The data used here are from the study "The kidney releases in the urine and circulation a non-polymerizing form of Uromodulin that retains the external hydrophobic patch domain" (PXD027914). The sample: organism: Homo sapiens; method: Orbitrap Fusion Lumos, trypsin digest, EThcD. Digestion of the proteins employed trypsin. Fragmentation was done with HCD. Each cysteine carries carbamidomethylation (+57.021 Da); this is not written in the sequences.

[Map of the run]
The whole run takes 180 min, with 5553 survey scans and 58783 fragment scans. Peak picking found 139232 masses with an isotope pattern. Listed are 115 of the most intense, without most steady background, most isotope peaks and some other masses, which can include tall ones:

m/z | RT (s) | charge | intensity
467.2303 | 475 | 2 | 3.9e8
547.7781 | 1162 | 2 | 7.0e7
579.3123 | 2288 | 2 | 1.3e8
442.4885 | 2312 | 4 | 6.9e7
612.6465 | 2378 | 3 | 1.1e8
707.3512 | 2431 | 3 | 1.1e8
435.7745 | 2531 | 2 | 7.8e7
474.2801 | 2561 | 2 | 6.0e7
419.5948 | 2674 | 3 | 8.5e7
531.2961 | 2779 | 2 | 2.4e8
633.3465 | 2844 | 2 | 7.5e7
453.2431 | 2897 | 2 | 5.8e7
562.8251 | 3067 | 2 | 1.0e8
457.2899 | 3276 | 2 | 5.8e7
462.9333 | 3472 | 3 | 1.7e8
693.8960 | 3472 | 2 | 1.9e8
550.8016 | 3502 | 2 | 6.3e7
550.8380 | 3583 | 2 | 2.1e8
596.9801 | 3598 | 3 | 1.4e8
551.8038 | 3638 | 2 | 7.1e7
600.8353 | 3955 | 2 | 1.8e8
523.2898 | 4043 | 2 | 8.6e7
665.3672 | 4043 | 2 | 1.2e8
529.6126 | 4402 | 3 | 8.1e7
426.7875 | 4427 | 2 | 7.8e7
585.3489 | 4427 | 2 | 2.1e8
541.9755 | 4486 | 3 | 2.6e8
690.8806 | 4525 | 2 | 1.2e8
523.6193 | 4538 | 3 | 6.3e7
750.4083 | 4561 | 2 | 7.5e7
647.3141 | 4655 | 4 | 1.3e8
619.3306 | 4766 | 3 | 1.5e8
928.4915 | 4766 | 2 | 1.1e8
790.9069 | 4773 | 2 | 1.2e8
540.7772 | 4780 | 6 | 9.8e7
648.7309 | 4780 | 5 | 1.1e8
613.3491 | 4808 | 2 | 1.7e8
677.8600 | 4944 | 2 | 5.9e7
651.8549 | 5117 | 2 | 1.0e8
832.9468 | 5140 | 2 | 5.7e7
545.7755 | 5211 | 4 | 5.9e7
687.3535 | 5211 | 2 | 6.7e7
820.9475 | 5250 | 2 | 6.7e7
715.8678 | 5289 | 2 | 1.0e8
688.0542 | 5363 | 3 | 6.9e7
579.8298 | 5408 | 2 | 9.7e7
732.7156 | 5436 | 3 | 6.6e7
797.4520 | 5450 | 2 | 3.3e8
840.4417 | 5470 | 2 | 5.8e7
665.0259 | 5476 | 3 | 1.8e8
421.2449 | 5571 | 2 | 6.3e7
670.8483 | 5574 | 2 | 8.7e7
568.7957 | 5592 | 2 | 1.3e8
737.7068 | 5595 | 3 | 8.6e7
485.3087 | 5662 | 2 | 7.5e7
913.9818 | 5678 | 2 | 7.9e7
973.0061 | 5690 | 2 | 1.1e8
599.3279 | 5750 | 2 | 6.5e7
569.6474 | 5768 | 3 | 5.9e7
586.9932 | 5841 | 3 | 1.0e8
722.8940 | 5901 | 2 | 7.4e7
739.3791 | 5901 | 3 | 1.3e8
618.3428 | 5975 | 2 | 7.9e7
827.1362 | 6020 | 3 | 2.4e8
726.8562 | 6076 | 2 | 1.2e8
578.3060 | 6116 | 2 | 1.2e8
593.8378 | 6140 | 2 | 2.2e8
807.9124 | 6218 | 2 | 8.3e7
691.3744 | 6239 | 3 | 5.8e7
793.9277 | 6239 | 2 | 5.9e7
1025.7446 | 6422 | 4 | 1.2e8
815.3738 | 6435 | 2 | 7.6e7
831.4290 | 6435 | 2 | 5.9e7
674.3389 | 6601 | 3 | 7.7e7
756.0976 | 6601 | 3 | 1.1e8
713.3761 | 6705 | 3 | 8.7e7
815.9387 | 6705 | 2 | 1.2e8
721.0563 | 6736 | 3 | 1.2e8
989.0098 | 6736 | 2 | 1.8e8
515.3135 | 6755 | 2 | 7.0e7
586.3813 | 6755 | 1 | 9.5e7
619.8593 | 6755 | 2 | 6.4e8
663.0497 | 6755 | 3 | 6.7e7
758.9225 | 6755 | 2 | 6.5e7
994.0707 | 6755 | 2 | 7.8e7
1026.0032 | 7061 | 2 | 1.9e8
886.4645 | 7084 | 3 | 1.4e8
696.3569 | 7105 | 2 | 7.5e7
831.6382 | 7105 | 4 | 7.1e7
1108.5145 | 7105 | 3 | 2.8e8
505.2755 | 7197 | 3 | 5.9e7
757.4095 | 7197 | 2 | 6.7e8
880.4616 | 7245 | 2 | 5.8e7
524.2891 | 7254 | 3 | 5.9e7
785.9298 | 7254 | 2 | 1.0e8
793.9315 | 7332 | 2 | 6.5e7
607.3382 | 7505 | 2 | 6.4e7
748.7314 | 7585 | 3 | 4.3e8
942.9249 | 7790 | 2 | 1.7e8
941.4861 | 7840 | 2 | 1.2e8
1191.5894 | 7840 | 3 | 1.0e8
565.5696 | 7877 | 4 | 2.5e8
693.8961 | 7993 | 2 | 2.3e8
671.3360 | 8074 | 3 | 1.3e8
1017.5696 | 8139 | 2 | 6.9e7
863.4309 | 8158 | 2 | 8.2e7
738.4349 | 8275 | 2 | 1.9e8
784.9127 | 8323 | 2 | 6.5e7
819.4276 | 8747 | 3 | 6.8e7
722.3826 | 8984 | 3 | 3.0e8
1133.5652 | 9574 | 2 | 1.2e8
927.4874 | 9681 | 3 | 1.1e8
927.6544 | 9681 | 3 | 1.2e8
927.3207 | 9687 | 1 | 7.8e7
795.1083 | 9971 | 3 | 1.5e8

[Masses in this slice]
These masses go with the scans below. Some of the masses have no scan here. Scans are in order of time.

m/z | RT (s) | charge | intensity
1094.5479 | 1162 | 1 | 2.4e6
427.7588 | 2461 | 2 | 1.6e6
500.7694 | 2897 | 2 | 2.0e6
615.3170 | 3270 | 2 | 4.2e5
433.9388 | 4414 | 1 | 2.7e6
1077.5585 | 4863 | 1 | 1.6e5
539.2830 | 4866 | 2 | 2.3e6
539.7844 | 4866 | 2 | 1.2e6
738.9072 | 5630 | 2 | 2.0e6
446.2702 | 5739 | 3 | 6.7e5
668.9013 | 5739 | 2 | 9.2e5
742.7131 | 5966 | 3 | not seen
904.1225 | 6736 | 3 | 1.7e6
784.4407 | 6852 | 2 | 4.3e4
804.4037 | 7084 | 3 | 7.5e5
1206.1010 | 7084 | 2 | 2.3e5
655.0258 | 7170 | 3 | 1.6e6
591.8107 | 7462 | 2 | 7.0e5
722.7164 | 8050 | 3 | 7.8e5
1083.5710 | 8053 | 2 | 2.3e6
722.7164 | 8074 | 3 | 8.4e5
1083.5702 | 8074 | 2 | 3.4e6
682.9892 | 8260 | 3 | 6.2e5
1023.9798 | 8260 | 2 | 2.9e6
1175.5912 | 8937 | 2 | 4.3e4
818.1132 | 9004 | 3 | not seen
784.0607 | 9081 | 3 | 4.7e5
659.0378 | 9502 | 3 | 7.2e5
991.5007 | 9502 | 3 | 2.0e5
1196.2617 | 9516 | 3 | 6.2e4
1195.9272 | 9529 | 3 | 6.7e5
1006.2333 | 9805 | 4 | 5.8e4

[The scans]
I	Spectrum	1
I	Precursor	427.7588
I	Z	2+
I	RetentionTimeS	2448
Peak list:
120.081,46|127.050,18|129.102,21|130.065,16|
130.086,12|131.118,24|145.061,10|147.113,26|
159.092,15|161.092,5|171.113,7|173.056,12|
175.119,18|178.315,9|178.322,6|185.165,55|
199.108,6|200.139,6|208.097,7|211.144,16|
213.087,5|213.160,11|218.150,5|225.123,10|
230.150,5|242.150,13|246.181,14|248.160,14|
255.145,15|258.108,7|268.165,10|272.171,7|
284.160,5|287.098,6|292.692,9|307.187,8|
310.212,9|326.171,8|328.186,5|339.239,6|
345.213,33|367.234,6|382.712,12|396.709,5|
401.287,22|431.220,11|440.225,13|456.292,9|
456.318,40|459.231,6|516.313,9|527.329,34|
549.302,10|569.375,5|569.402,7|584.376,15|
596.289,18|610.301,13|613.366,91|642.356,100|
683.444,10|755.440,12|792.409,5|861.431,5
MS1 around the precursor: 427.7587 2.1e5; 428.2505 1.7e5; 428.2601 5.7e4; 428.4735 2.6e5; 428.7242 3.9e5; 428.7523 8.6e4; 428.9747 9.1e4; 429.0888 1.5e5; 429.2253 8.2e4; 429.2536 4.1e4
What each peak is: [(175.119, "y1+"), (185.165, "a2+"), (213.160, "b2+"), (255.145, "y2-NH3+"), (258.108, "DAA internal"), (272.171, "y2+"), (328.186, "b3+"), (456.292, "y4+"), (527.329, "y5+"), (642.356, "y6+"), (755.440, "y7+")]
Interpretation: VIDAALPR - high, 95%
Likely also present: TSGGRHPVSPWGFPTK [z=4] - y1+ 147.113, y2+ 248.160, y3+ 345.213, b5+ 459.231, y5+ 549.302, b6+ 596.289, b8+ 792.409

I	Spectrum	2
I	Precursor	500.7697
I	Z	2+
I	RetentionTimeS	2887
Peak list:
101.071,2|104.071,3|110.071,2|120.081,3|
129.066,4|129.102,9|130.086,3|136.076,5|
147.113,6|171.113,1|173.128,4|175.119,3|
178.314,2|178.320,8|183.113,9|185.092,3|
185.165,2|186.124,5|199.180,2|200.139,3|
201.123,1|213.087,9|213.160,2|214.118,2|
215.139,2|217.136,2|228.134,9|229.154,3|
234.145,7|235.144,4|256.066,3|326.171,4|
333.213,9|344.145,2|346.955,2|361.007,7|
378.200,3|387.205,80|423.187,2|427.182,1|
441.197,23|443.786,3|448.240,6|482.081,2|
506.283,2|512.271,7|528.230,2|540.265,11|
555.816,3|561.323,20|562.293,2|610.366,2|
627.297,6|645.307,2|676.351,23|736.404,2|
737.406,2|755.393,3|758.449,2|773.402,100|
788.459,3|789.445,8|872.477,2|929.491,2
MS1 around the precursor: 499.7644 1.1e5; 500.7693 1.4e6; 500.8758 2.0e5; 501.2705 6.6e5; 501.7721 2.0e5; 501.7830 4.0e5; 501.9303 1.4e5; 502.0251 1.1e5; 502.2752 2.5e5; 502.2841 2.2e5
What each peak is: [(101.071, "a2+"), (129.066, "b2+"), (129.102, "y1-H2O+"), (130.086, "y1-NH3+"), (147.113, "y1+"), (185.092, "PD-CO internal"), (200.139, "a3+"), (213.087, "PD internal"), (228.134, "b3+"), (234.145, "y2+"), (326.171, "PDL internal"), (333.213, "y3+"), (344.145, "DLD internal"), (378.200, "y7-H2O++"), (387.205, "y7++"), (441.197, "PDLD internal"), (448.240, "y4+"), (540.265, "PDLDV internal"), (561.323, "y5+"), (627.297, "PDLDVS internal"), (676.351, "y6+"), (755.393, "y7-H2O+"), (773.402, "y7+"), (872.477, "y8+"), (929.491, "y9+")]
Interpretation: AGVPDLDVSK - very high, 99%

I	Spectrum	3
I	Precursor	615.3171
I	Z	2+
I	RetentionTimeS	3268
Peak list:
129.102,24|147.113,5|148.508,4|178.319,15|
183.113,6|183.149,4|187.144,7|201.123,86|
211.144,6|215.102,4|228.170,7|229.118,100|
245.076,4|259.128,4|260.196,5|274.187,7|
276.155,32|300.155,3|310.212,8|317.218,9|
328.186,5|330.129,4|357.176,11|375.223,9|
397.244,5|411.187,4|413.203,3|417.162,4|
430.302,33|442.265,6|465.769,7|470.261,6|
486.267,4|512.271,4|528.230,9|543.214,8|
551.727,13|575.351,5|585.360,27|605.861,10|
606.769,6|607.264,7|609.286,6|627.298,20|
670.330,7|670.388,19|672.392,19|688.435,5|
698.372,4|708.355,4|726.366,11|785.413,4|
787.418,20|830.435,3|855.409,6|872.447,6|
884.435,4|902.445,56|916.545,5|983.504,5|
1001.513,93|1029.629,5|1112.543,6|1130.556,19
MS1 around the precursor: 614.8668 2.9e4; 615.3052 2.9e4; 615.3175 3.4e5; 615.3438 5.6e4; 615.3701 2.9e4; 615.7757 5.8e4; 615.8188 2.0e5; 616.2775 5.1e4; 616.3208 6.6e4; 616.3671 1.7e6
What each peak is: [(183.149, "PL-CO internal"), (201.123, "a2+"), (211.144, "PL internal"), (215.102, "VD internal"), (228.170, "VK internal"), (229.118, "b2+"), (259.128, "y2-NH3+"), (276.155, "y2+"), (310.212, "PLV internal"), (328.186, "b3+"), (330.129, "VDD internal"), (375.223, "y3+"), (397.244, "SPLV internal"), (413.203, "DSPL internal"), (417.162, "VDDS internal"), (585.360, "y5+"), (672.392, "y6+"), (787.418, "y7+"), (855.409, "b8+"), (884.435, "y8-H2O+"), (902.445, "y8+"), (983.504, "y9-H2O+"), (1001.513, "y9+"), (1112.543, "y10-H2O+"), (1130.556, "y10+")]
Interpretation: VEVDDSPLVKE - very high, 99%

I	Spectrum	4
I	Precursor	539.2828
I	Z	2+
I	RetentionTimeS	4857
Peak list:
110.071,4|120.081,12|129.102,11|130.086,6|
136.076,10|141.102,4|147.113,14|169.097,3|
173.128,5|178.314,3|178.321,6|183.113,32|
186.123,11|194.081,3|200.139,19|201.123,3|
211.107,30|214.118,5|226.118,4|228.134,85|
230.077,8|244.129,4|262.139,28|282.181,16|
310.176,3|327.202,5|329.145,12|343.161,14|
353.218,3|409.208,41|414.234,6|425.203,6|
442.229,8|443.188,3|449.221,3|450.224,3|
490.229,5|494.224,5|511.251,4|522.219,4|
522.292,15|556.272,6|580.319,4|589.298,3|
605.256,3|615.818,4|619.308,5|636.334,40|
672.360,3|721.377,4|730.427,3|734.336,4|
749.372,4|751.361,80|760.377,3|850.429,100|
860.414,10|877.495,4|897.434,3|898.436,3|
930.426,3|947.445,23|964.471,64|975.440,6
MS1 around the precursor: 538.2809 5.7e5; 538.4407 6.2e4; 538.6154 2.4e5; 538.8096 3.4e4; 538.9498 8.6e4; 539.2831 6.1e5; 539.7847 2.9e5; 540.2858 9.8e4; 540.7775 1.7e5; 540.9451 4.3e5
What each peak is: [(120.081, "Imm-F"), (129.102, "y1-H2O+"), (130.086, "y1-NH3+"), (147.113, "y1+"), (186.123, "NV-CO internal"), (200.139, "a2+"), (211.107, "b2-NH3+"), (214.118, "NV internal"), (228.134, "b2+"), (230.077, "DN internal"), (244.129, "y2-H2O+"), (262.139, "y2+"), (310.176, "b3-NH3+"), (327.202, "b3+"), (329.145, "NVD internal"), (343.161, "DNL internal"), (409.208, "y3+"), (414.234, "a4+"), (425.203, "b4-NH3+"), (442.229, "b4+"), (443.188, "NVDN internal"), (490.229, "DNLF internal"), (522.292, "y4+"), (556.272, "b5+"), (619.308, "y5-NH3+"), (636.334, "y5+"), (734.336, "y6-NH3+"), (751.361, "y6+"), (850.429, "y7+"), (947.445, "y8-NH3+"), (964.471, "y8+")]
Interpretation: LNVDNLFDK - very high, 99%

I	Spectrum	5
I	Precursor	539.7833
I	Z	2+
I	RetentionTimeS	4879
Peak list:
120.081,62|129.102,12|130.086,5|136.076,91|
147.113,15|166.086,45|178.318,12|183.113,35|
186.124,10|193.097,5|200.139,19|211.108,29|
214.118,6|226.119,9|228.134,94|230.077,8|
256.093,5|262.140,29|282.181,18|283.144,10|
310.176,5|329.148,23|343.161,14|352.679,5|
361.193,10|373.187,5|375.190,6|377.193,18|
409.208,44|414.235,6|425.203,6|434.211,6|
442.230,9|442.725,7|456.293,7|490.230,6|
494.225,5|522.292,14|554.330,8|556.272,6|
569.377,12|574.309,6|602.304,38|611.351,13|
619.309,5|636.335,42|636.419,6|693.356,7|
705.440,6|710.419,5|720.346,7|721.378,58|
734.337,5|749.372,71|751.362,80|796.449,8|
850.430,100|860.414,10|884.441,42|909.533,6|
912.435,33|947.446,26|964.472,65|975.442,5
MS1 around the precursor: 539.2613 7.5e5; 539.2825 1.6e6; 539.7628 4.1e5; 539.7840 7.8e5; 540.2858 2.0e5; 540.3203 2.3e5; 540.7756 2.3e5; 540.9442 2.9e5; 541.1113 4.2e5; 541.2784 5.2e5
What each peak is: [(120.081, "Imm-F"), (129.102, "y1-H2O+"), (130.086, "y1-NH3+"), (147.113, "y1+"), (186.124, "NV-CO internal"), (200.139, "a2+"), (211.108, "b2-NH3+"), (214.118, "NV internal"), (228.134, "b2+"), (230.077, "DN internal"), (262.140, "y2+"), (310.176, "b3-NH3+"), (329.148, "NVD internal"), (343.161, "DNL internal"), (409.208, "y3+"), (414.235, "a4+"), (425.203, "b4-NH3+"), (442.230, "b4+"), (490.230, "DNLF internal"), (522.292, "y4+"), (556.272, "b5+"), (619.309, "y5-NH3+"), (636.335, "y5+"), (734.337, "y6-NH3+"), (751.362, "y6+"), (850.430, "y7+"), (947.446, "y8-NH3+"), (964.472, "y8+")]
Interpretation: LNVDNLFDK with an M+1 precursor - very high, 99%

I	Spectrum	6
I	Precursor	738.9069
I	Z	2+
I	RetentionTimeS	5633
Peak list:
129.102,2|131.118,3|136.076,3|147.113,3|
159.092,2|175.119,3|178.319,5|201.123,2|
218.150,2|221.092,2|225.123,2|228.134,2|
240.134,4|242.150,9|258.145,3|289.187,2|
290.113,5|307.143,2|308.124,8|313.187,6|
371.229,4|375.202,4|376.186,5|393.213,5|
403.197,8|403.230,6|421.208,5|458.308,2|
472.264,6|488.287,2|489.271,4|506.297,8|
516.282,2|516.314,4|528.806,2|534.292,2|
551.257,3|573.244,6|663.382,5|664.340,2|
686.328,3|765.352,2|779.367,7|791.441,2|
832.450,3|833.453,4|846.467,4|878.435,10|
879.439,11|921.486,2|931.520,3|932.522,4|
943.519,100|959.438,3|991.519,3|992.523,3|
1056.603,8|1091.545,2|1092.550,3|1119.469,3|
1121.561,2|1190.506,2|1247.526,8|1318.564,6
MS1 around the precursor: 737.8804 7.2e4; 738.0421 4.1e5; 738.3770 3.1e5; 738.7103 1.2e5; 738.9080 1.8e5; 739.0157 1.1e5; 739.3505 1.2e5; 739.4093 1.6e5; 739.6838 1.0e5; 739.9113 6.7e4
What each peak is: [(136.076, "Imm-Y"), (175.119, "y1+"), (201.123, "SL internal"), (221.092, "b2+"), (240.134, "GSL-H2O internal"), (258.145, "GSL internal"), (290.113, "b3-H2O+"), (308.124, "b3+"), (371.229, "GSLL internal"), (393.213, "a4+"), (403.197, "b4-H2O+"), (421.208, "b4+"), (458.308, "y4+"), (472.264, "y9++"), (506.297, "a5+"), (516.282, "b5-H2O+"), (528.806, "y10++"), (534.292, "b5+"), (846.467, "y8+"), (943.519, "y9+"), (1056.603, "y10+")]
Interpretation: YGSLLPGTTELAVR - very high, 99%

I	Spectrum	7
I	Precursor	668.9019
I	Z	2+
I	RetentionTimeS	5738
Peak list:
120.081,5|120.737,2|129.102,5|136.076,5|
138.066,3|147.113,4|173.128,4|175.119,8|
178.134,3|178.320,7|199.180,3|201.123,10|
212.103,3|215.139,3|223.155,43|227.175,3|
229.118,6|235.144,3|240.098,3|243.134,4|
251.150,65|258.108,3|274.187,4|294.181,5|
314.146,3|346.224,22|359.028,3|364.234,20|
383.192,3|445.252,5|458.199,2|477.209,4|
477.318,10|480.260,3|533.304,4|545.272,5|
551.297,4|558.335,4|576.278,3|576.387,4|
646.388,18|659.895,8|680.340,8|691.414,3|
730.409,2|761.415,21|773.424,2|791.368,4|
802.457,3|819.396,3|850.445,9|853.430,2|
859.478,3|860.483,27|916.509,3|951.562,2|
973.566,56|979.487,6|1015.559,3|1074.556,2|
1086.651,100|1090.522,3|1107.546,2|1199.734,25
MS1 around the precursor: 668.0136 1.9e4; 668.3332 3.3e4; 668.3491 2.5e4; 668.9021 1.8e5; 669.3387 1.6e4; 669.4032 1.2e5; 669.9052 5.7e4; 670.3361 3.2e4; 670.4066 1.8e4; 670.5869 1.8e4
What each peak is: [(175.119, "y1+"), (199.180, "LI-CO internal"), (201.123, "DL-CO internal"), (215.139, "LT internal"), (223.155, "a2+"), (227.175, "LI internal"), (229.118, "DL internal"), (251.150, "b2+"), (346.224, "b3-H2O+"), (364.234, "b3+"), (477.318, "b4+"), (533.304, "y5+"), (576.387, "b5+"), (646.388, "y6+"), (659.895, "prec-H2O++"), (691.414, "b6+"), (761.415, "y7+"), (860.483, "y8+"), (973.566, "y9+"), (1086.651, "y10+"), (1199.734, "y11+")]
Interpretation: HLILVDLTSVAR - very high, 99%

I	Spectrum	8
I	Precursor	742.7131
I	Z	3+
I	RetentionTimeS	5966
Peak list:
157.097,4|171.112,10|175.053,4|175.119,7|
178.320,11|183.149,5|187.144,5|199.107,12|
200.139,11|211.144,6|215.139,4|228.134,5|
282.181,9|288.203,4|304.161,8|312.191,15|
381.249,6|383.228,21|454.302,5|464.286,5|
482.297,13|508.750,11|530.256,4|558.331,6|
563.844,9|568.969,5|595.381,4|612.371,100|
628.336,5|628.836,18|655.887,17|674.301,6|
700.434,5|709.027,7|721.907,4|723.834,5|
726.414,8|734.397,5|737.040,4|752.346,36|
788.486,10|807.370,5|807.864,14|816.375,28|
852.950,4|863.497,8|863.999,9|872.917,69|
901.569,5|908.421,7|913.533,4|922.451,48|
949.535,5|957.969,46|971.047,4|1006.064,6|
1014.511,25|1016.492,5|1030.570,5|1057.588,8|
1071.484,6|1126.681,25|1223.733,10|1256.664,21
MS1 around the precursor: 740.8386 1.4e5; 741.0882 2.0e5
What each peak is: [(157.097, "GV internal"), (171.112, "a2+"), (175.119, "y1+"), (183.149, "PL-CO internal"), (199.107, "b2+"), (211.144, "PL internal"), (282.181, "PLA internal"), (304.161, "y2+"), (312.191, "b3+"), (381.249, "PLAV internal"), (383.228, "b4+"), (454.302, "a5+"), (464.286, "b5-H2O+"), (482.297, "b5+"), (508.750, "y8++"), (530.256, "y4+"), (595.381, "b6+"), (674.301, "y11++"), (709.027, "y19+++"), (723.834, "y12++"), (737.040, "prec-NH3+++"), (752.346, "y13++"), (807.370, "y14-H2O++"), (807.864, "y14-NH3++"), (816.375, "y14++"), (872.917, "y15++"), (922.451, "y16++"), (949.535, "b10-NH3+"), (957.969, "y17++"), (1014.511, "y18++"), (1016.492, "y8+")]
Interpretation: TPLAVLQGVSEDMAQRPEER - very high, 99%

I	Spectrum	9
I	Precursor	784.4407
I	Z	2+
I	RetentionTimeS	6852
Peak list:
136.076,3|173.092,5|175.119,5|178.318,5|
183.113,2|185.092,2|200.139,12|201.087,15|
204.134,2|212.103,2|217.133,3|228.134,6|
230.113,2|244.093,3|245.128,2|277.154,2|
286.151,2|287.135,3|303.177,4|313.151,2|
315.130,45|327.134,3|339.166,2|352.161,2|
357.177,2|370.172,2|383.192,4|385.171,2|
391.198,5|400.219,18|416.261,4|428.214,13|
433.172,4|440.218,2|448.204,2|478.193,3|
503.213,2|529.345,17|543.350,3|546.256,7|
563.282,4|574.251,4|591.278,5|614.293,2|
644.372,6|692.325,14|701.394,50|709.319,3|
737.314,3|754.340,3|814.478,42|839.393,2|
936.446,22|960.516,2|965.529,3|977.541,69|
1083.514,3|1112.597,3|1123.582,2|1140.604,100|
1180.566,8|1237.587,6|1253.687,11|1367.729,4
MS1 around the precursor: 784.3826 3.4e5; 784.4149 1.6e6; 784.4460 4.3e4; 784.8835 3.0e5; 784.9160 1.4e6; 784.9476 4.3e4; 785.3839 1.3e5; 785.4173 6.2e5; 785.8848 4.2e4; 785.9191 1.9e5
What each peak is: [(136.076, "Imm-Y"), (212.103, "b2-H2O+"), (230.113, "b2+"), (543.350, "y5+"), (965.529, "y9+"), (1112.597, "y10+")]
Interpretation: QTLLFSATYPVSIK - moderate, 65% / anything else - very low, 35%
Likely also present: AENIYYIGDLIQR [z=2] - y1+ 175.119, b2+ 201.087, y2+ 303.177, b3+ 315.130, y3+ 416.261, b4+ 428.214, y4+ 529.345, b5+ 591.278, y5+ 644.372, y6+ 701.394, b6+ 754.340, y7+ 814.478, y8+ 977.541, y9+ 1140.604, y10+ 1253.687, y11+ 1367.729

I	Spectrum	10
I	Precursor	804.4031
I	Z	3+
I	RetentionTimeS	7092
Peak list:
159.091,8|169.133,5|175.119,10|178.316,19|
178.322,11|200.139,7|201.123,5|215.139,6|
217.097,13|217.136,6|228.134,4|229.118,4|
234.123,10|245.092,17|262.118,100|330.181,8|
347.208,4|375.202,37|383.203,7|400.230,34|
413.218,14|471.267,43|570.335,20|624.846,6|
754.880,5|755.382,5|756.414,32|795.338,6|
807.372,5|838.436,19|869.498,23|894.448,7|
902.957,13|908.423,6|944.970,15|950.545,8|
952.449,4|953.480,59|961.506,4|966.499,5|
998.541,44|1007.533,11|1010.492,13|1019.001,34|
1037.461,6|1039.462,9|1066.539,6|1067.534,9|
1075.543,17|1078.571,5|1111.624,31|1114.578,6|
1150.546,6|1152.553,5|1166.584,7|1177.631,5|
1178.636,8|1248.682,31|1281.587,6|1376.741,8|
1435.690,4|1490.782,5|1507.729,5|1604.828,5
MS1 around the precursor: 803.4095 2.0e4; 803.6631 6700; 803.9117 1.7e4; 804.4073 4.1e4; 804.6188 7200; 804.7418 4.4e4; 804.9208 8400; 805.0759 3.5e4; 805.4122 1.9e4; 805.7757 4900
What each peak is: [(159.091, "Imm-W"), (175.119, "y1+"), (200.139, "NL-CO internal"), (228.134, "NL internal"), (234.123, "a2+"), (245.092, "b2-NH3+"), (262.118, "b2+"), (347.208, "a3+"), (375.202, "b3+"), (383.203, "y3-NH3+"), (400.230, "y3+"), (471.267, "y4+"), (570.335, "y5+"), (624.846, "y10++"), (755.382, "y19+++"), (756.414, "y6+"), (807.372, "b7+"), (838.436, "y14++"), (869.498, "y7+"), (894.448, "y15-NH3++"), (902.957, "y15++"), (944.970, "y16-NH3++"), (953.480, "y16++"), (998.541, "y8+"), (1010.492, "y17-NH3++"), (1019.001, "y17++"), (1066.539, "y18-H2O++"), (1075.543, "y18++"), (1111.624, "y9+"), (1248.682, "y10+"), (1376.741, "y11+"), (1490.782, "y12+"), (1604.828, "y13+")]
Interpretation: FNLMTEANNQHIELWVAPQR - very high, 99%

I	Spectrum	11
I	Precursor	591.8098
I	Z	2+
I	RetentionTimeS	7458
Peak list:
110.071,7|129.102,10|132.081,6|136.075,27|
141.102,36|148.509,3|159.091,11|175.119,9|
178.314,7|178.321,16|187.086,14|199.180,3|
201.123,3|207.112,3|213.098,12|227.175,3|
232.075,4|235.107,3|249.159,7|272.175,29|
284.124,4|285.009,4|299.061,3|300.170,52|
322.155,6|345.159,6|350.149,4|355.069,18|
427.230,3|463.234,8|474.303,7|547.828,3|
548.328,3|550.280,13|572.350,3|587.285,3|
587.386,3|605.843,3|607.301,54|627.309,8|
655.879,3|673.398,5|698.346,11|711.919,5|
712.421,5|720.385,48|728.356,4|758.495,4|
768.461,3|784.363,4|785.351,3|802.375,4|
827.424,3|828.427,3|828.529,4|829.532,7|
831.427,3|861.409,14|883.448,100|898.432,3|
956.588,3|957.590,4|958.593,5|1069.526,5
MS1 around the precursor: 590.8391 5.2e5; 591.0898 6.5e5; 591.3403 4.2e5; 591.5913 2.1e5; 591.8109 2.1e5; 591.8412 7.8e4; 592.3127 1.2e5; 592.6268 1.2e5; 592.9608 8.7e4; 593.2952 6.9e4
What each peak is: [(136.075, "Imm-Y"), (159.091, "Imm-W"), (175.119, "y1+"), (272.175, "a2+"), (300.170, "b2+"), (322.155, "WY-CO internal"), (350.149, "WY internal"), (463.234, "b3+"), (550.280, "y4+"), (607.301, "y5+"), (720.385, "y6+"), (883.448, "y7+"), (1069.526, "y8+")]
Interpretation: LWYIGPMFR - very high, 99%
Likely also present: ACLLENTLYAAETLHG [z=3] - y2+ 213.098, b2+ 232.075, b3+ 345.159, y4+ 427.230, b5+ 587.285, y6+ 627.309, y7+ 698.346, b7+ 802.375, y8+ 861.409

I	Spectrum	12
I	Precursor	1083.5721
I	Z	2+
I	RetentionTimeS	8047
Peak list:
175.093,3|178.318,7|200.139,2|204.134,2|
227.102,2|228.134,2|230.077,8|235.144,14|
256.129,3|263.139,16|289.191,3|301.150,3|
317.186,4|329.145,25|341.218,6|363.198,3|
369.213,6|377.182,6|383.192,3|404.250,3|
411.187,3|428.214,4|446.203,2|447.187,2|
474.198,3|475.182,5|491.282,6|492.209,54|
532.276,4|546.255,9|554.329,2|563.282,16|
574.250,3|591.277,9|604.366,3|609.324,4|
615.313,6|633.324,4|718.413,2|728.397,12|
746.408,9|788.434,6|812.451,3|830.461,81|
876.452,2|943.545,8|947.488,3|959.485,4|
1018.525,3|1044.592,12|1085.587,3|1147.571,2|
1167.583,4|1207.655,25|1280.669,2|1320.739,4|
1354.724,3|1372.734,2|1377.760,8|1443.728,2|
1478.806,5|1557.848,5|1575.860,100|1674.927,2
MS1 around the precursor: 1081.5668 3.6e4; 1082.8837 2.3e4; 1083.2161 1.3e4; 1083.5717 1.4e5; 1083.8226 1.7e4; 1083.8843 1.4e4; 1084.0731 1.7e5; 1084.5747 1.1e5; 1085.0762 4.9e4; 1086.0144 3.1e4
What each peak is: [(204.134, "y2+"), (227.102, "PE internal"), (230.077, "ND internal"), (235.144, "a2+"), (256.129, "PTG internal"), (263.139, "b2+"), (329.145, "VND internal"), (369.213, "PTGI internal"), (377.182, "b3+"), (404.250, "y4+"), (428.214, "VNDV internal"), (474.198, "b4-H2O+"), (475.182, "b4-NH3+"), (491.282, "y5+"), (492.209, "b4+"), (532.276, "PTGIY internal"), (563.282, "a5+"), (574.250, "b5-NH3+"), (591.277, "b5+"), (604.366, "y6+"), (633.324, "PTGIYT internal"), (788.434, "y15++"), (812.451, "y8-H2O+"), (830.461, "y8+"), (943.545, "y9+"), (959.485, "b9+"), (1044.592, "y10+"), (1207.655, "y11+"), (1320.739, "y12+"), (1377.760, "y13+"), (1478.806, "y14+"), (1557.848, "y15-H2O+"), (1575.860, "y15+"), (1674.927, "y16+")]
Interpretation: YVNDVPTGIYTIPEISSIGK - very high, 99%

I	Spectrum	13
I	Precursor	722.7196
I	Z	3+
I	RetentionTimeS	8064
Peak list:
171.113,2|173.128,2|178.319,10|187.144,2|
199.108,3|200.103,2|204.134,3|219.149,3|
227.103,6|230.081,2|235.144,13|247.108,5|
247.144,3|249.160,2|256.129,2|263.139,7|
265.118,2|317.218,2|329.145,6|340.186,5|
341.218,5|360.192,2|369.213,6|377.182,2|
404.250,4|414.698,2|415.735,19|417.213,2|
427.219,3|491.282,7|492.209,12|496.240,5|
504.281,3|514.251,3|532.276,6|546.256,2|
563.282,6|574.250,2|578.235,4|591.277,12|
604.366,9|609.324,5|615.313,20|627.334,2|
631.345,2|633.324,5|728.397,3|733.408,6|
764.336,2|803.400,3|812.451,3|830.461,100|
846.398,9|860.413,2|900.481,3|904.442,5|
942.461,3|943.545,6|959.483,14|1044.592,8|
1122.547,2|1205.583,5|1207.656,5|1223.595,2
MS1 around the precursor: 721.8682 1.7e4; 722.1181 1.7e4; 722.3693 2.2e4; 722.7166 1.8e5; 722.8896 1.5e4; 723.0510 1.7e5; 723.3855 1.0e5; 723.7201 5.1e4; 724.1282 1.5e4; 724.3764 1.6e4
Same neutral mass as scan 12, in a different charge state and at about the same time. Shared peaks include scan 12's y2+, y4+, y5+, y6+, y8+, y9+, y10+ and y11+.
What each peak is: [(171.113, "GI internal"), (199.108, "PT internal"), (204.134, "y2+"), (227.103, "PE internal"), (235.144, "a2+"), (247.108, "YT-H2O internal"), (256.129, "PTG internal"), (263.139, "b2+"), (265.118, "YT internal"), (317.218, "y3+"), (329.145, "VND internal"), (340.186, "IPE internal"), (369.213, "PTGI internal"), (377.182, "b3+"), (404.250, "y4+"), (415.735, "y8++"), (427.219, "PEIS internal"), (491.282, "y5+"), (492.209, "b4+"), (514.251, "PEISS internal"), (532.276, "PTGIY internal"), (563.282, "a5+"), (574.250, "b5-NH3+"), (591.277, "b5+"), (604.366, "y6+"), (627.334, "PEISSI internal"), (633.324, "PTGIYT internal"), (733.408, "y7+"), (812.451, "y8-H2O+"), (830.461, "y8+"), (846.398, "b8+"), (942.461, "b9-NH3+"), (943.545, "y9+"), (959.483, "b9+"), (1044.592, "y10+"), (1122.547, "b10+"), (1205.583, "b11-H2O+"), (1207.656, "y11+"), (1223.595, "b11+")]
Interpretation: YVNDVPTGIYTIPEISSIGK - very high, 99%

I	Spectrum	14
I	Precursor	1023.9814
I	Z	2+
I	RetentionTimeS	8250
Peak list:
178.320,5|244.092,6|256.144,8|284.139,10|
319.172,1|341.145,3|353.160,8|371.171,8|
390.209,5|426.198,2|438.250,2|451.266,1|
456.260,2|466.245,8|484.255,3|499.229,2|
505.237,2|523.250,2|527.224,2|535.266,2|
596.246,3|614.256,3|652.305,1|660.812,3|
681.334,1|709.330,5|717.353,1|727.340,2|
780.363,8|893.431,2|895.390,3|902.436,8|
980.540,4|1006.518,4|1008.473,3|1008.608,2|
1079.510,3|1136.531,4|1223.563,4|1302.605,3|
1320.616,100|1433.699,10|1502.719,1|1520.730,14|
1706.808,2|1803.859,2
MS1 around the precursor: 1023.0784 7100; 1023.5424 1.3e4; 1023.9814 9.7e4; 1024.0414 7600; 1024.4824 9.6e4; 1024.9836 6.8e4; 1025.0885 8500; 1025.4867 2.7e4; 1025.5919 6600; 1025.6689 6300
What each peak is: [(244.092, "b2+"), (256.144, "PW-CO internal"), (284.139, "PW internal"), (319.172, "y3+"), (341.145, "b3+"), (353.160, "PWS-H2O internal"), (371.171, "PWS internal"), (390.209, "y4+"), (484.255, "PWSL internal"), (499.229, "a4+"), (505.237, "y5+"), (527.224, "b4+"), (596.246, "b5-H2O+"), (614.256, "b5+"), (652.305, "y6+"), (660.812, "y13++"), (709.330, "b6-H2O+"), (717.353, "y14++"), (727.340, "b6+"), (780.363, "y7+"), (895.390, "y8+"), (902.436, "y17++"), (1008.473, "y9+"), (1079.510, "y10+"), (1136.531, "y11+"), (1223.563, "y12+"), (1302.605, "y13-H2O+"), (1320.616, "y13+"), (1433.699, "y14+"), (1502.719, "y15-H2O+"), (1520.730, "y15+"), (1706.808, "y16+"), (1803.859, "y17+")]
Interpretation: DQPWSLPSGALDQFDASGR - very high, 99%

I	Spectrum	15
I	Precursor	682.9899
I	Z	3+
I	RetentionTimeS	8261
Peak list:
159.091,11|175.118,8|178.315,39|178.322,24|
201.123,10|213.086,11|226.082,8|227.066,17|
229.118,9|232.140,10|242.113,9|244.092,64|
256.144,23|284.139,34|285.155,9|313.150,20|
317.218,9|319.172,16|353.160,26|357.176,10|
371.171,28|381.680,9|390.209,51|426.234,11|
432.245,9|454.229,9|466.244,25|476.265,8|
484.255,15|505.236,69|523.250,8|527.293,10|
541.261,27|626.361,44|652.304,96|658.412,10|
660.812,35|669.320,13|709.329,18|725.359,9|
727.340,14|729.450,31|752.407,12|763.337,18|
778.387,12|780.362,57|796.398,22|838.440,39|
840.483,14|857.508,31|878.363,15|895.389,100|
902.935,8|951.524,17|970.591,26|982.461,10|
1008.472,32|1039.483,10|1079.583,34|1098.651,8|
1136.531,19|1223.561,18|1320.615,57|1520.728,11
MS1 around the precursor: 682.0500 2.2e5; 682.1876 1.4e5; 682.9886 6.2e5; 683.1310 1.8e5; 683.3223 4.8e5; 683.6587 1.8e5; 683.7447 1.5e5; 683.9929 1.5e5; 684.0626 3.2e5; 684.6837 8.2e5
The same neutral mass as scan 14, in a different charge state and at about the same time. Recurring here: that scan's y7+, y8+, y9+, y11+, y12+, y13+, y13++ and y15+.
What each peak is: [(159.091, "Imm-W"), (175.118, "y1+"), (201.123, "SL internal"), (226.082, "b2-H2O+"), (227.066, "b2-NH3+"), (229.118, "LD internal"), (232.140, "y2+"), (242.113, "PSG internal"), (244.092, "b2+"), (256.144, "PW-CO internal"), (284.139, "PW internal"), (313.150, "a3+"), (319.172, "y3+"), (353.160, "PWS-H2O internal"), (357.176, "LDQ internal"), (371.171, "PWS internal"), (381.680, "y7-H2O++"), (390.209, "y4+"), (426.234, "PSGAL internal"), (484.255, "PWSL internal"), (505.236, "y5+"), (541.261, "PSGALD internal"), (652.304, "y6+"), (660.812, "y13++"), (709.329, "b6-H2O+"), (727.340, "b6+"), (763.337, "y7-NH3+"), (780.362, "y7+"), (878.363, "y8-NH3+"), (895.389, "y8+"), (1008.472, "y9+"), (1039.483, "b10+"), (1136.531, "y11+"), (1223.561, "y12+"), (1320.615, "y13+"), (1520.728, "y15+")]
Interpretation: DQPWSLPSGALDQFDASGR - very high, 99%

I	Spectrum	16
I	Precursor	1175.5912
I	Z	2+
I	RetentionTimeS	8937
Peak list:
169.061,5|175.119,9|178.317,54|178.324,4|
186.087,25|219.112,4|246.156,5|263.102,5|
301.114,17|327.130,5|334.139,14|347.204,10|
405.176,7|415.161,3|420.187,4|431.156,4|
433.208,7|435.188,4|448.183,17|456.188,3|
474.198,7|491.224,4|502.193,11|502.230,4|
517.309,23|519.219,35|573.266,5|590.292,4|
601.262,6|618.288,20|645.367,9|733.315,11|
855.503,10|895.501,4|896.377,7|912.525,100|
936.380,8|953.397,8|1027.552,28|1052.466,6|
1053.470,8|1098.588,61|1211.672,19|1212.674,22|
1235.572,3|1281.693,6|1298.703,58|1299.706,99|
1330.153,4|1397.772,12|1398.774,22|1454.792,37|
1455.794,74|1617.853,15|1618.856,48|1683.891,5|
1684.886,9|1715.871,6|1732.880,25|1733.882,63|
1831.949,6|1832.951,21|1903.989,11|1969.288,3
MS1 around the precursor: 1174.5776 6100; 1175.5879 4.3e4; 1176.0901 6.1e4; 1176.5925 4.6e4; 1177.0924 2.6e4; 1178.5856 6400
What each peak is: [(169.061, "b2-NH3+"), (175.119, "y1+"), (186.087, "b2+"), (219.112, "FA internal"), (246.156, "y2+"), (263.102, "DF internal"), (301.114, "b3+"), (334.139, "ADF internal"), (347.204, "y3+"), (405.176, "ADFA internal"), (420.187, "a4+"), (431.156, "b4-NH3+"), (433.208, "DFAV internal"), (435.188, "VDYG internal"), (448.183, "b4+"), (491.224, "a5+"), (502.193, "b5-NH3+"), (517.309, "y5+"), (519.219, "b5+"), (590.292, "a6+"), (601.262, "b6-NH3+"), (618.288, "b6+"), (645.367, "y6+"), (733.315, "b7+"), (855.503, "y8+"), (895.501, "y9-NH3+"), (896.377, "b8+"), (912.525, "y9+"), (936.380, "b9-NH3+"), (953.397, "b9+"), (1027.552, "y10+"), (1052.466, "b10+"), (1098.588, "y11+"), (1211.672, "y12+"), (1212.674, "y12+ iso1"), (1298.703, "y13+"), (1397.772, "y14+"), (1454.792, "y15+"), (1617.853, "y16+"), (1715.871, "y17-NH3+"), (1732.880, "y17+"), (1831.949, "y18+")]
Interpretation: NADFAVDYGVSIADGPLQGLTAR - moderate, 75% / NADFAVDYGVSLADGPLQGLTAR - very low, 25%

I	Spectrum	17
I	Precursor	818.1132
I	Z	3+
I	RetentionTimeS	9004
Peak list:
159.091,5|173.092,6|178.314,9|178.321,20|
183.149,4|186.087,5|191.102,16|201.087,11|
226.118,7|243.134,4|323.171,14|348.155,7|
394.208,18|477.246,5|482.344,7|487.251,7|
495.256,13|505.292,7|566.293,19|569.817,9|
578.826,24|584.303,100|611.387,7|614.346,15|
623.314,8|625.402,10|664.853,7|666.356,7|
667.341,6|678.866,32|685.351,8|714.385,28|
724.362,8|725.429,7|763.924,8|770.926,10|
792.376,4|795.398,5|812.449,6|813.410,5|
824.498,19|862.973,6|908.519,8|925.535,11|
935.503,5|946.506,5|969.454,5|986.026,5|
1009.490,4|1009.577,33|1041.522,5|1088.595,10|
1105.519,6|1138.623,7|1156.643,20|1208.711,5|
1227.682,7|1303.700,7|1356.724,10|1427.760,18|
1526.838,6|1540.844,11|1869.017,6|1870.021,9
What each peak is: [(173.092, "y2-H2O+"), (186.087, "GQ internal"), (191.102, "y2+"), (201.087, "AE internal"), (226.118, "PQ internal"), (323.171, "PPQ internal"), (348.155, "FAE internal"), (394.208, "PPQA internal"), (482.344, "b4+"), (487.251, "y5+"), (495.256, "PPQAT internal"), (505.292, "b10++"), (566.293, "y6-H2O+"), (569.817, "b11-H2O++"), (578.826, "b11++"), (584.303, "y6+"), (611.387, "b5+"), (614.346, "b12++"), (667.341, "y7-H2O+"), (678.866, "b13++"), (685.351, "y7+"), (714.385, "b14++"), (725.429, "b7+"), (770.926, "b15++"), (795.398, "y9-H2O+"), (813.410, "y9+"), (824.498, "b8+"), (1009.577, "b10+"), (1156.643, "b11+"), (1227.682, "b12+"), (1356.724, "b13+"), (1427.760, "b14+"), (1540.844, "b15+"), (1869.017, "b19+"), (1870.021, "b19+ iso1")]
Interpretation: RLLVEGGVGQFAEALVGATPPQATA - very high, 99%

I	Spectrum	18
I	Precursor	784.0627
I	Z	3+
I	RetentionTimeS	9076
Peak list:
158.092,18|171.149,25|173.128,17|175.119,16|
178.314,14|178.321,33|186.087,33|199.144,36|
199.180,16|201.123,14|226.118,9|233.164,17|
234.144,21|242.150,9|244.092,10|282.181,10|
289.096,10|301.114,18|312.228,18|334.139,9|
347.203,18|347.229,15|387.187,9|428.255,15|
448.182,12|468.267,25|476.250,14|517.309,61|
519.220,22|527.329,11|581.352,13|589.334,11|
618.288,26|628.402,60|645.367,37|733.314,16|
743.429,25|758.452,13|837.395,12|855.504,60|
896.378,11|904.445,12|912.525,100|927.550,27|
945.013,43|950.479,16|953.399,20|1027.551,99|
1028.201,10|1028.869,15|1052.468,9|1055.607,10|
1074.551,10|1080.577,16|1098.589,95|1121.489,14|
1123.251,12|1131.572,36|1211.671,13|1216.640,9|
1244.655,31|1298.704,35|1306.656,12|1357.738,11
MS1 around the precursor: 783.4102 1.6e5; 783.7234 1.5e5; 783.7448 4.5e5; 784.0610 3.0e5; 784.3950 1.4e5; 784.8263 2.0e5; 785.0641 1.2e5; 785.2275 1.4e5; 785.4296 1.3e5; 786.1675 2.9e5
What each peak is: [(158.092, "a2+"), (173.128, "SI-CO internal"), (175.119, "y1+"), (186.087, "b2+"), (201.123, "SI internal"), (242.150, "LQ internal"), (244.092, "ADG internal"), (301.114, "b3+"), (334.139, "ADF internal"), (347.203, "y3+"), (387.187, "SIAD internal"), (428.255, "y8++"), (448.182, "b4+"), (517.309, "y5+"), (519.220, "b5+"), (618.288, "b6+"), (645.367, "y6+"), (733.314, "b7+"), (758.452, "y7+"), (855.504, "y8+"), (896.378, "b8+"), (912.525, "y9+"), (953.399, "b9+"), (1027.551, "y10+"), (1052.468, "b10+"), (1080.577, "y11-H2O+"), (1098.589, "y11+"), (1121.489, "b11-H2O+"), (1211.671, "y12+"), (1298.704, "y13+")]
Interpretation: NADFAVDYGVSIADGPLQGLTAR - moderate, 75% / NADFAVDYGVSLADGPLQGLTAR - very low, 25%
Likely also present: IFGSAIASLDSACQALDPALISK [z=3] - y2+ 234.144, y3+ 347.229, b5+ 476.250, b6+ 589.334, y6+ 628.402, y7+ 743.429, y9+ 927.550, y10+ 1055.607

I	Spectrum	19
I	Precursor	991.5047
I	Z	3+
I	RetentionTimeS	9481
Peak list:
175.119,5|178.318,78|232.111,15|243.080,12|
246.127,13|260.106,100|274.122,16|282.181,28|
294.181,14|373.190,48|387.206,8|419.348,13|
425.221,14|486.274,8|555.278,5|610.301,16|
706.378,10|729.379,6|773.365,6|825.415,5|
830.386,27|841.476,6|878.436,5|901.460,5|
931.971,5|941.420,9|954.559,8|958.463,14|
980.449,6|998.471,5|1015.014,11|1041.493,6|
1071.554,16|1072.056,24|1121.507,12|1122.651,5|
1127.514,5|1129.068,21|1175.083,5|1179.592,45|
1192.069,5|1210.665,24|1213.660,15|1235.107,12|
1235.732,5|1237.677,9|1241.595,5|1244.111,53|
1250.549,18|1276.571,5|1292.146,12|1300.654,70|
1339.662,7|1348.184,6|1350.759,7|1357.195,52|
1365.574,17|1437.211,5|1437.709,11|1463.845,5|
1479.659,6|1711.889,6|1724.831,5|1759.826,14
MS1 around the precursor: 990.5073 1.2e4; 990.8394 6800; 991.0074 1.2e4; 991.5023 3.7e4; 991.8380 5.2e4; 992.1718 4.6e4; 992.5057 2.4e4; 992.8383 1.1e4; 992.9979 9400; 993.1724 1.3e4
What each peak is: [(232.111, "a2+"), (246.127, "CI-CO internal"), (260.106, "b2+"), (274.122, "CI internal"), (282.181, "PAL internal"), (294.181, "y2+"), (373.190, "b3+"), (387.206, "CIL internal"), (425.221, "y3+"), (486.274, "b4+"), (610.301, "y5+"), (773.365, "y6+"), (830.386, "y7+"), (941.420, "y8-NH3+"), (1015.014, "y17++"), (1071.554, "y18++"), (1072.056, "b18++"), (1121.507, "y9+"), (1129.068, "y19++"), (1179.592, "y20++"), (1213.660, "b10+"), (1235.107, "y21-H2O++"), (1244.111, "y21++"), (1250.549, "y10+"), (1292.146, "y22-NH3++"), (1300.654, "y22++"), (1348.184, "y23-H2O++"), (1357.195, "y23++"), (1365.574, "y11+"), (1437.211, "y24++"), (1437.709, "y24++ iso1"), (1759.826, "y15+")]
Interpretation: VCILETDILRPALIDEYQGYGQMFK - very high, 99%

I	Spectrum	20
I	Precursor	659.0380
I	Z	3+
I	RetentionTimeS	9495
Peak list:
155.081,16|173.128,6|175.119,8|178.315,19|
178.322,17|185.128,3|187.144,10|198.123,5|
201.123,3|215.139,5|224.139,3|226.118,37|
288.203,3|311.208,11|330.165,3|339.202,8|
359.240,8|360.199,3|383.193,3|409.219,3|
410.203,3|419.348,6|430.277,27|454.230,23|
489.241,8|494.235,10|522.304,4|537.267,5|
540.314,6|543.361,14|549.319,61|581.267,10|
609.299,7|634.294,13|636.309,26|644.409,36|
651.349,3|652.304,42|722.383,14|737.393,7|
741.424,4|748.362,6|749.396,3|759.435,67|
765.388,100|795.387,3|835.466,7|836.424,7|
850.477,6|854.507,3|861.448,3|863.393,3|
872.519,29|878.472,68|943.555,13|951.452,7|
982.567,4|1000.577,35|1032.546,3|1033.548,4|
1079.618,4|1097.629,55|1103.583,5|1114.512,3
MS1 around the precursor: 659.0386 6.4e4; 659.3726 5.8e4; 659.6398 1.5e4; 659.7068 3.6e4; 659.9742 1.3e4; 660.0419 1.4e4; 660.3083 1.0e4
What each peak is: [(155.081, "PG internal"), (175.119, "y1+"), (185.128, "AL internal"), (187.144, "TI-CO internal"), (215.139, "TI internal"), (226.118, "PGA internal"), (288.203, "y2+"), (330.165, "LDT internal"), (339.202, "IPGA internal"), (359.240, "y3+"), (409.219, "HSAL internal"), (430.277, "y4+"), (454.230, "PGALD internal"), (494.235, "b4+"), (540.314, "y11-H2O++"), (543.361, "y5+"), (549.319, "y11++"), (581.267, "b5+"), (634.294, "b6-H2O+"), (644.409, "y6+"), (652.304, "b6+"), (737.393, "a7+"), (759.435, "y7+"), (765.388, "b7+"), (850.477, "a8+"), (854.507, "y8-H2O+"), (872.519, "y8+"), (878.472, "b8+"), (943.555, "y9+"), (982.567, "y10-H2O+"), (1000.577, "y10+"), (1032.546, "b10+"), (1079.618, "y11-H2O+"), (1097.629, "y11+"), (1103.583, "b11+")]
Interpretation: [Carbamyl]-IAEHSALIPGALDTIAALR - moderate, 65% / anything else - very low, 35%

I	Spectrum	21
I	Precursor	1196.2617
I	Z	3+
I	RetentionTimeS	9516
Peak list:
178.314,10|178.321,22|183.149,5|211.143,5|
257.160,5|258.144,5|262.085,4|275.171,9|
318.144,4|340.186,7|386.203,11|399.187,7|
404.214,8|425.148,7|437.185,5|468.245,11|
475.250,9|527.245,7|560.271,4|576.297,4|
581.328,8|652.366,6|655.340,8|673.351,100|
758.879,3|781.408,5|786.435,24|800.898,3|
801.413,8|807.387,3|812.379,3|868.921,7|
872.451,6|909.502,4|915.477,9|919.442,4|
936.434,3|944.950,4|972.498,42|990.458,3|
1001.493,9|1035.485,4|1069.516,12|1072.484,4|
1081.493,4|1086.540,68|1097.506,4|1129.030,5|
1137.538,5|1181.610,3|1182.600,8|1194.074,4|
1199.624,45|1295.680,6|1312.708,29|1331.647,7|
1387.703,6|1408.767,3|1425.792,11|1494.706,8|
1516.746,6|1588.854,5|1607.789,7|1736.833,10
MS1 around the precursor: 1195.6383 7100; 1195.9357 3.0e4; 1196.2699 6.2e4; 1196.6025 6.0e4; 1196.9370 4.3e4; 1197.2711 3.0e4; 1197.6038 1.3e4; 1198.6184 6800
What each peak is: [(183.149, "PI-CO internal"), (211.143, "PI internal"), (257.160, "y2-H2O+"), (258.144, "y2-NH3+"), (262.085, "TC internal"), (275.171, "y2+"), (318.144, "b3+"), (340.186, "PIE internal"), (386.203, "y3-H2O+"), (399.187, "PTAE internal"), (404.214, "y3+"), (425.148, "TCY internal"), (437.185, "CYL internal"), (468.245, "PIEQ internal"), (475.250, "y4+"), (527.245, "PTAEQ internal"), (560.271, "b5+"), (576.297, "y5+"), (581.328, "PIEQL internal"), (652.366, "PIEQLA internal"), (655.340, "y6-H2O+"), (673.351, "y6+"), (786.435, "y7+"), (801.413, "b7+"), (868.921, "b15++"), (872.451, "b8+"), (915.477, "y8+"), (919.442, "b16++"), (972.498, "y9+"), (990.458, "b17-H2O++"), (1001.493, "b9+"), (1069.516, "y10-NH3+"), (1072.484, "b18-NH3++"), (1086.540, "y10+"), (1129.030, "b19-NH3++"), (1137.538, "b19++"), (1181.610, "y11-H2O+"), (1182.600, "y11-NH3+"), (1194.074, "b20++"), (1199.624, "y11+"), (1295.680, "y12-NH3+"), (1312.708, "y12+"), (1331.647, "b12+"), (1408.767, "y13-NH3+"), (1425.792, "y13+"), (1494.706, "b13+"), (1588.854, "y14+"), (1607.789, "b14+"), (1736.833, "b15+")]
Interpretation: GYPIEQLAEKSDYLETCYLLLNGELPTAEQK with an M+1 precursor - very high, 99%

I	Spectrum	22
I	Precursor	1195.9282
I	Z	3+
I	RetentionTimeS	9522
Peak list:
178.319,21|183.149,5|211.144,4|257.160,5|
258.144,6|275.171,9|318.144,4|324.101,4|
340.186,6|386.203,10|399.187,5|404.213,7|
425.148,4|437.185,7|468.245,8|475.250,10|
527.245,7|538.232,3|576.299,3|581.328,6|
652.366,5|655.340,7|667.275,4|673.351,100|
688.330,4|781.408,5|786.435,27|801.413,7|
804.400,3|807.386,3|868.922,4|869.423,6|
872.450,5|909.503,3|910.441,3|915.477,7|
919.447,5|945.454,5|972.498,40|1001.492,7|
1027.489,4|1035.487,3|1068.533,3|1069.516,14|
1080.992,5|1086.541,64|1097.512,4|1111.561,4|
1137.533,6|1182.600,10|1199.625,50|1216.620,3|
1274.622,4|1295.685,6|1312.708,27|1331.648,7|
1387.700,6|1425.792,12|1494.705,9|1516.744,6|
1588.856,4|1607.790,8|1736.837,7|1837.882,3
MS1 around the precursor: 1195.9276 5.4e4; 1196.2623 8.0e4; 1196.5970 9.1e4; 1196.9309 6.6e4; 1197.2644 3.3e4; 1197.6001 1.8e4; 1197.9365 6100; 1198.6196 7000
What each peak is: [(183.149, "PI-CO internal"), (211.144, "PI internal"), (257.160, "y2-H2O+"), (258.144, "y2-NH3+"), (275.171, "y2+"), (318.144, "b3+"), (324.101, "CY internal"), (340.186, "PIE internal"), (386.203, "y3-H2O+"), (399.187, "PTAE internal"), (404.213, "y3+"), (425.148, "TCY internal"), (437.185, "CYL internal"), (468.245, "PIEQ internal"), (475.250, "y4+"), (527.245, "PTAEQ internal"), (538.232, "TCYL internal"), (576.299, "y5+"), (581.328, "PIEQL internal"), (652.366, "PIEQLA internal"), (655.340, "y6-H2O+"), (673.351, "y6+"), (688.330, "b6+"), (786.435, "y7+"), (801.413, "b7+"), (804.400, "b14++"), (868.922, "b15++"), (869.423, "b15++ iso1"), (872.450, "b8+"), (910.441, "b16-H2O++"), (915.477, "y8+"), (919.447, "b16++"), (972.498, "y9+"), (1001.492, "b9+"), (1068.533, "y10-H2O+"), (1069.516, "y10-NH3+"), (1080.992, "b18++"), (1086.541, "y10+"), (1137.533, "b19++"), (1182.600, "y11-NH3+"), (1199.625, "y11+"), (1216.620, "b11+"), (1295.685, "y12-NH3+"), (1312.708, "y12+"), (1331.648, "b12+"), (1425.792, "y13+"), (1494.705, "b13+"), (1588.856, "y14+"), (1607.790, "b14+"), (1736.837, "b15+"), (1837.882, "b16+")]
Interpretation: GYPIEQLAEKSDYLETCYLLLNGELPTAEQK - very high, 99%

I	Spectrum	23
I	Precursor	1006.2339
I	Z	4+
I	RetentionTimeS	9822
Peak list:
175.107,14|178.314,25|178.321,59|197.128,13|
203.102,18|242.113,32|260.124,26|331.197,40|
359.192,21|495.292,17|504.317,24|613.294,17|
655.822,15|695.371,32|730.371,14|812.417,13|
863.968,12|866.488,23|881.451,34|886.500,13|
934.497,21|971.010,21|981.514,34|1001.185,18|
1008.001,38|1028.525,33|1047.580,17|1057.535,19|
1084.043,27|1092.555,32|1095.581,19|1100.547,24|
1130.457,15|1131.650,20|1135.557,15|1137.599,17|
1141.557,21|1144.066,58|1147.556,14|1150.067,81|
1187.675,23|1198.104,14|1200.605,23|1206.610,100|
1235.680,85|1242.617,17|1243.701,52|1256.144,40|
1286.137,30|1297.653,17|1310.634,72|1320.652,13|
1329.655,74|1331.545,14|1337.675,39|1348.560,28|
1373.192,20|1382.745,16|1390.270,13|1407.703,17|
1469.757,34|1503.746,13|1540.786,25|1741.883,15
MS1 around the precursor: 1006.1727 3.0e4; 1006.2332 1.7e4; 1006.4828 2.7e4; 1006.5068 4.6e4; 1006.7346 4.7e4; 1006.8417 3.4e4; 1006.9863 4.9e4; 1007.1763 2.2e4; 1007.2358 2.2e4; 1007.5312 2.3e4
What each peak is: [(886.500, "y7+"), (971.010, "y16++"), (1028.525, "y17++"), (1084.043, "y18-NH3++"), (1092.555, "y18++"), (1130.457, "b12+"), (1137.599, "y9+"), (1141.557, "y19-NH3++"), (1150.067, "y19++"), (1198.104, "y20-NH3++"), (1206.610, "y20++"), (1256.144, "y21++"), (1331.545, "b14-NH3+"), (1337.675, "y22++"), (1348.560, "b14+"), (1373.192, "y23++"), (1503.746, "y26++")]
Interpretation: TGYNFGSGMTGGFAYVLDQDNTFVDKVNHELVEIQR - high, 90%
Likely also present: TTGVSGNLSSVGSDTLANLM[Oxidation]TLWAEGYKK [z=3] - b2+ 203.102, b3+ 260.124, b4+ 359.192, y4+ 495.292, y6+ 695.371, b8+ 730.371, y7+ 881.451, y9+ 1095.581, b13+ 1147.556, y10+ 1242.617, y13+ 1540.786

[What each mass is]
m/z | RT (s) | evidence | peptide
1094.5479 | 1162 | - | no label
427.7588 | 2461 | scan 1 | VIDAALPR
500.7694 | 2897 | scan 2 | AGVPDLDVSK
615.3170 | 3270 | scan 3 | VEVDDSPLVKE
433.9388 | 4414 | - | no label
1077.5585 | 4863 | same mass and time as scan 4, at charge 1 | LNVDNLFDK
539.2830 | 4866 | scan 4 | LNVDNLFDK
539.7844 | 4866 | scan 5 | LNVDNLFDK with an M+1 precursor
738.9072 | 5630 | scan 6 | YGSLLPGTTELAVR
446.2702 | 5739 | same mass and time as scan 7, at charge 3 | HLILVDLTSVAR
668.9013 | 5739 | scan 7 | HLILVDLTSVAR
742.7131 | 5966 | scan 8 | TPLAVLQGVSEDMAQRPEER
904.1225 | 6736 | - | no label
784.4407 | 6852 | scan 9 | QTLLFSATYPVSIK (uncertain)
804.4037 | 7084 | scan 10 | FNLMTEANNQHIELWVAPQR
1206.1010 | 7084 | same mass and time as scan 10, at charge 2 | FNLMTEANNQHIELWVAPQR
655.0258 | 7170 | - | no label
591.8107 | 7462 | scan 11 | LWYIGPMFR
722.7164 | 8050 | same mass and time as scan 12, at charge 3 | YVNDVPTGIYTIPEISSIGK
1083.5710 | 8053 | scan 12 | YVNDVPTGIYTIPEISSIGK
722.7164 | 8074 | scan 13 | YVNDVPTGIYTIPEISSIGK
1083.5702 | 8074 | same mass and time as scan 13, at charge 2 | YVNDVPTGIYTIPEISSIGK
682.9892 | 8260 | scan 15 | DQPWSLPSGALDQFDASGR
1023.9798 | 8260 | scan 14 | DQPWSLPSGALDQFDASGR
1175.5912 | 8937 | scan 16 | NADFAVDYGVSIADGPLQGLTAR (I or L uncertain)
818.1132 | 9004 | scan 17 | RLLVEGGVGQFAEALVGATPPQATA
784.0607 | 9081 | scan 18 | NADFAVDYGVSIADGPLQGLTAR (I or L uncertain)
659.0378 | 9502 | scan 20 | [Carbamyl]-IAEHSALIPGALDTIAALR (uncertain)
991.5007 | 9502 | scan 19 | VCILETDILRPALIDEYQGYGQMFK
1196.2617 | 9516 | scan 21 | GYPIEQLAEKSDYLETCYLLLNGELPTAEQK with an M+1 precursor
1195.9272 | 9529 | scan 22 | GYPIEQLAEKSDYLETCYLLLNGELPTAEQK
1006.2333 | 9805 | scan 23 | TGYNFGSGMTGGFAYVLDQDNTFVDKVNHELVEIQR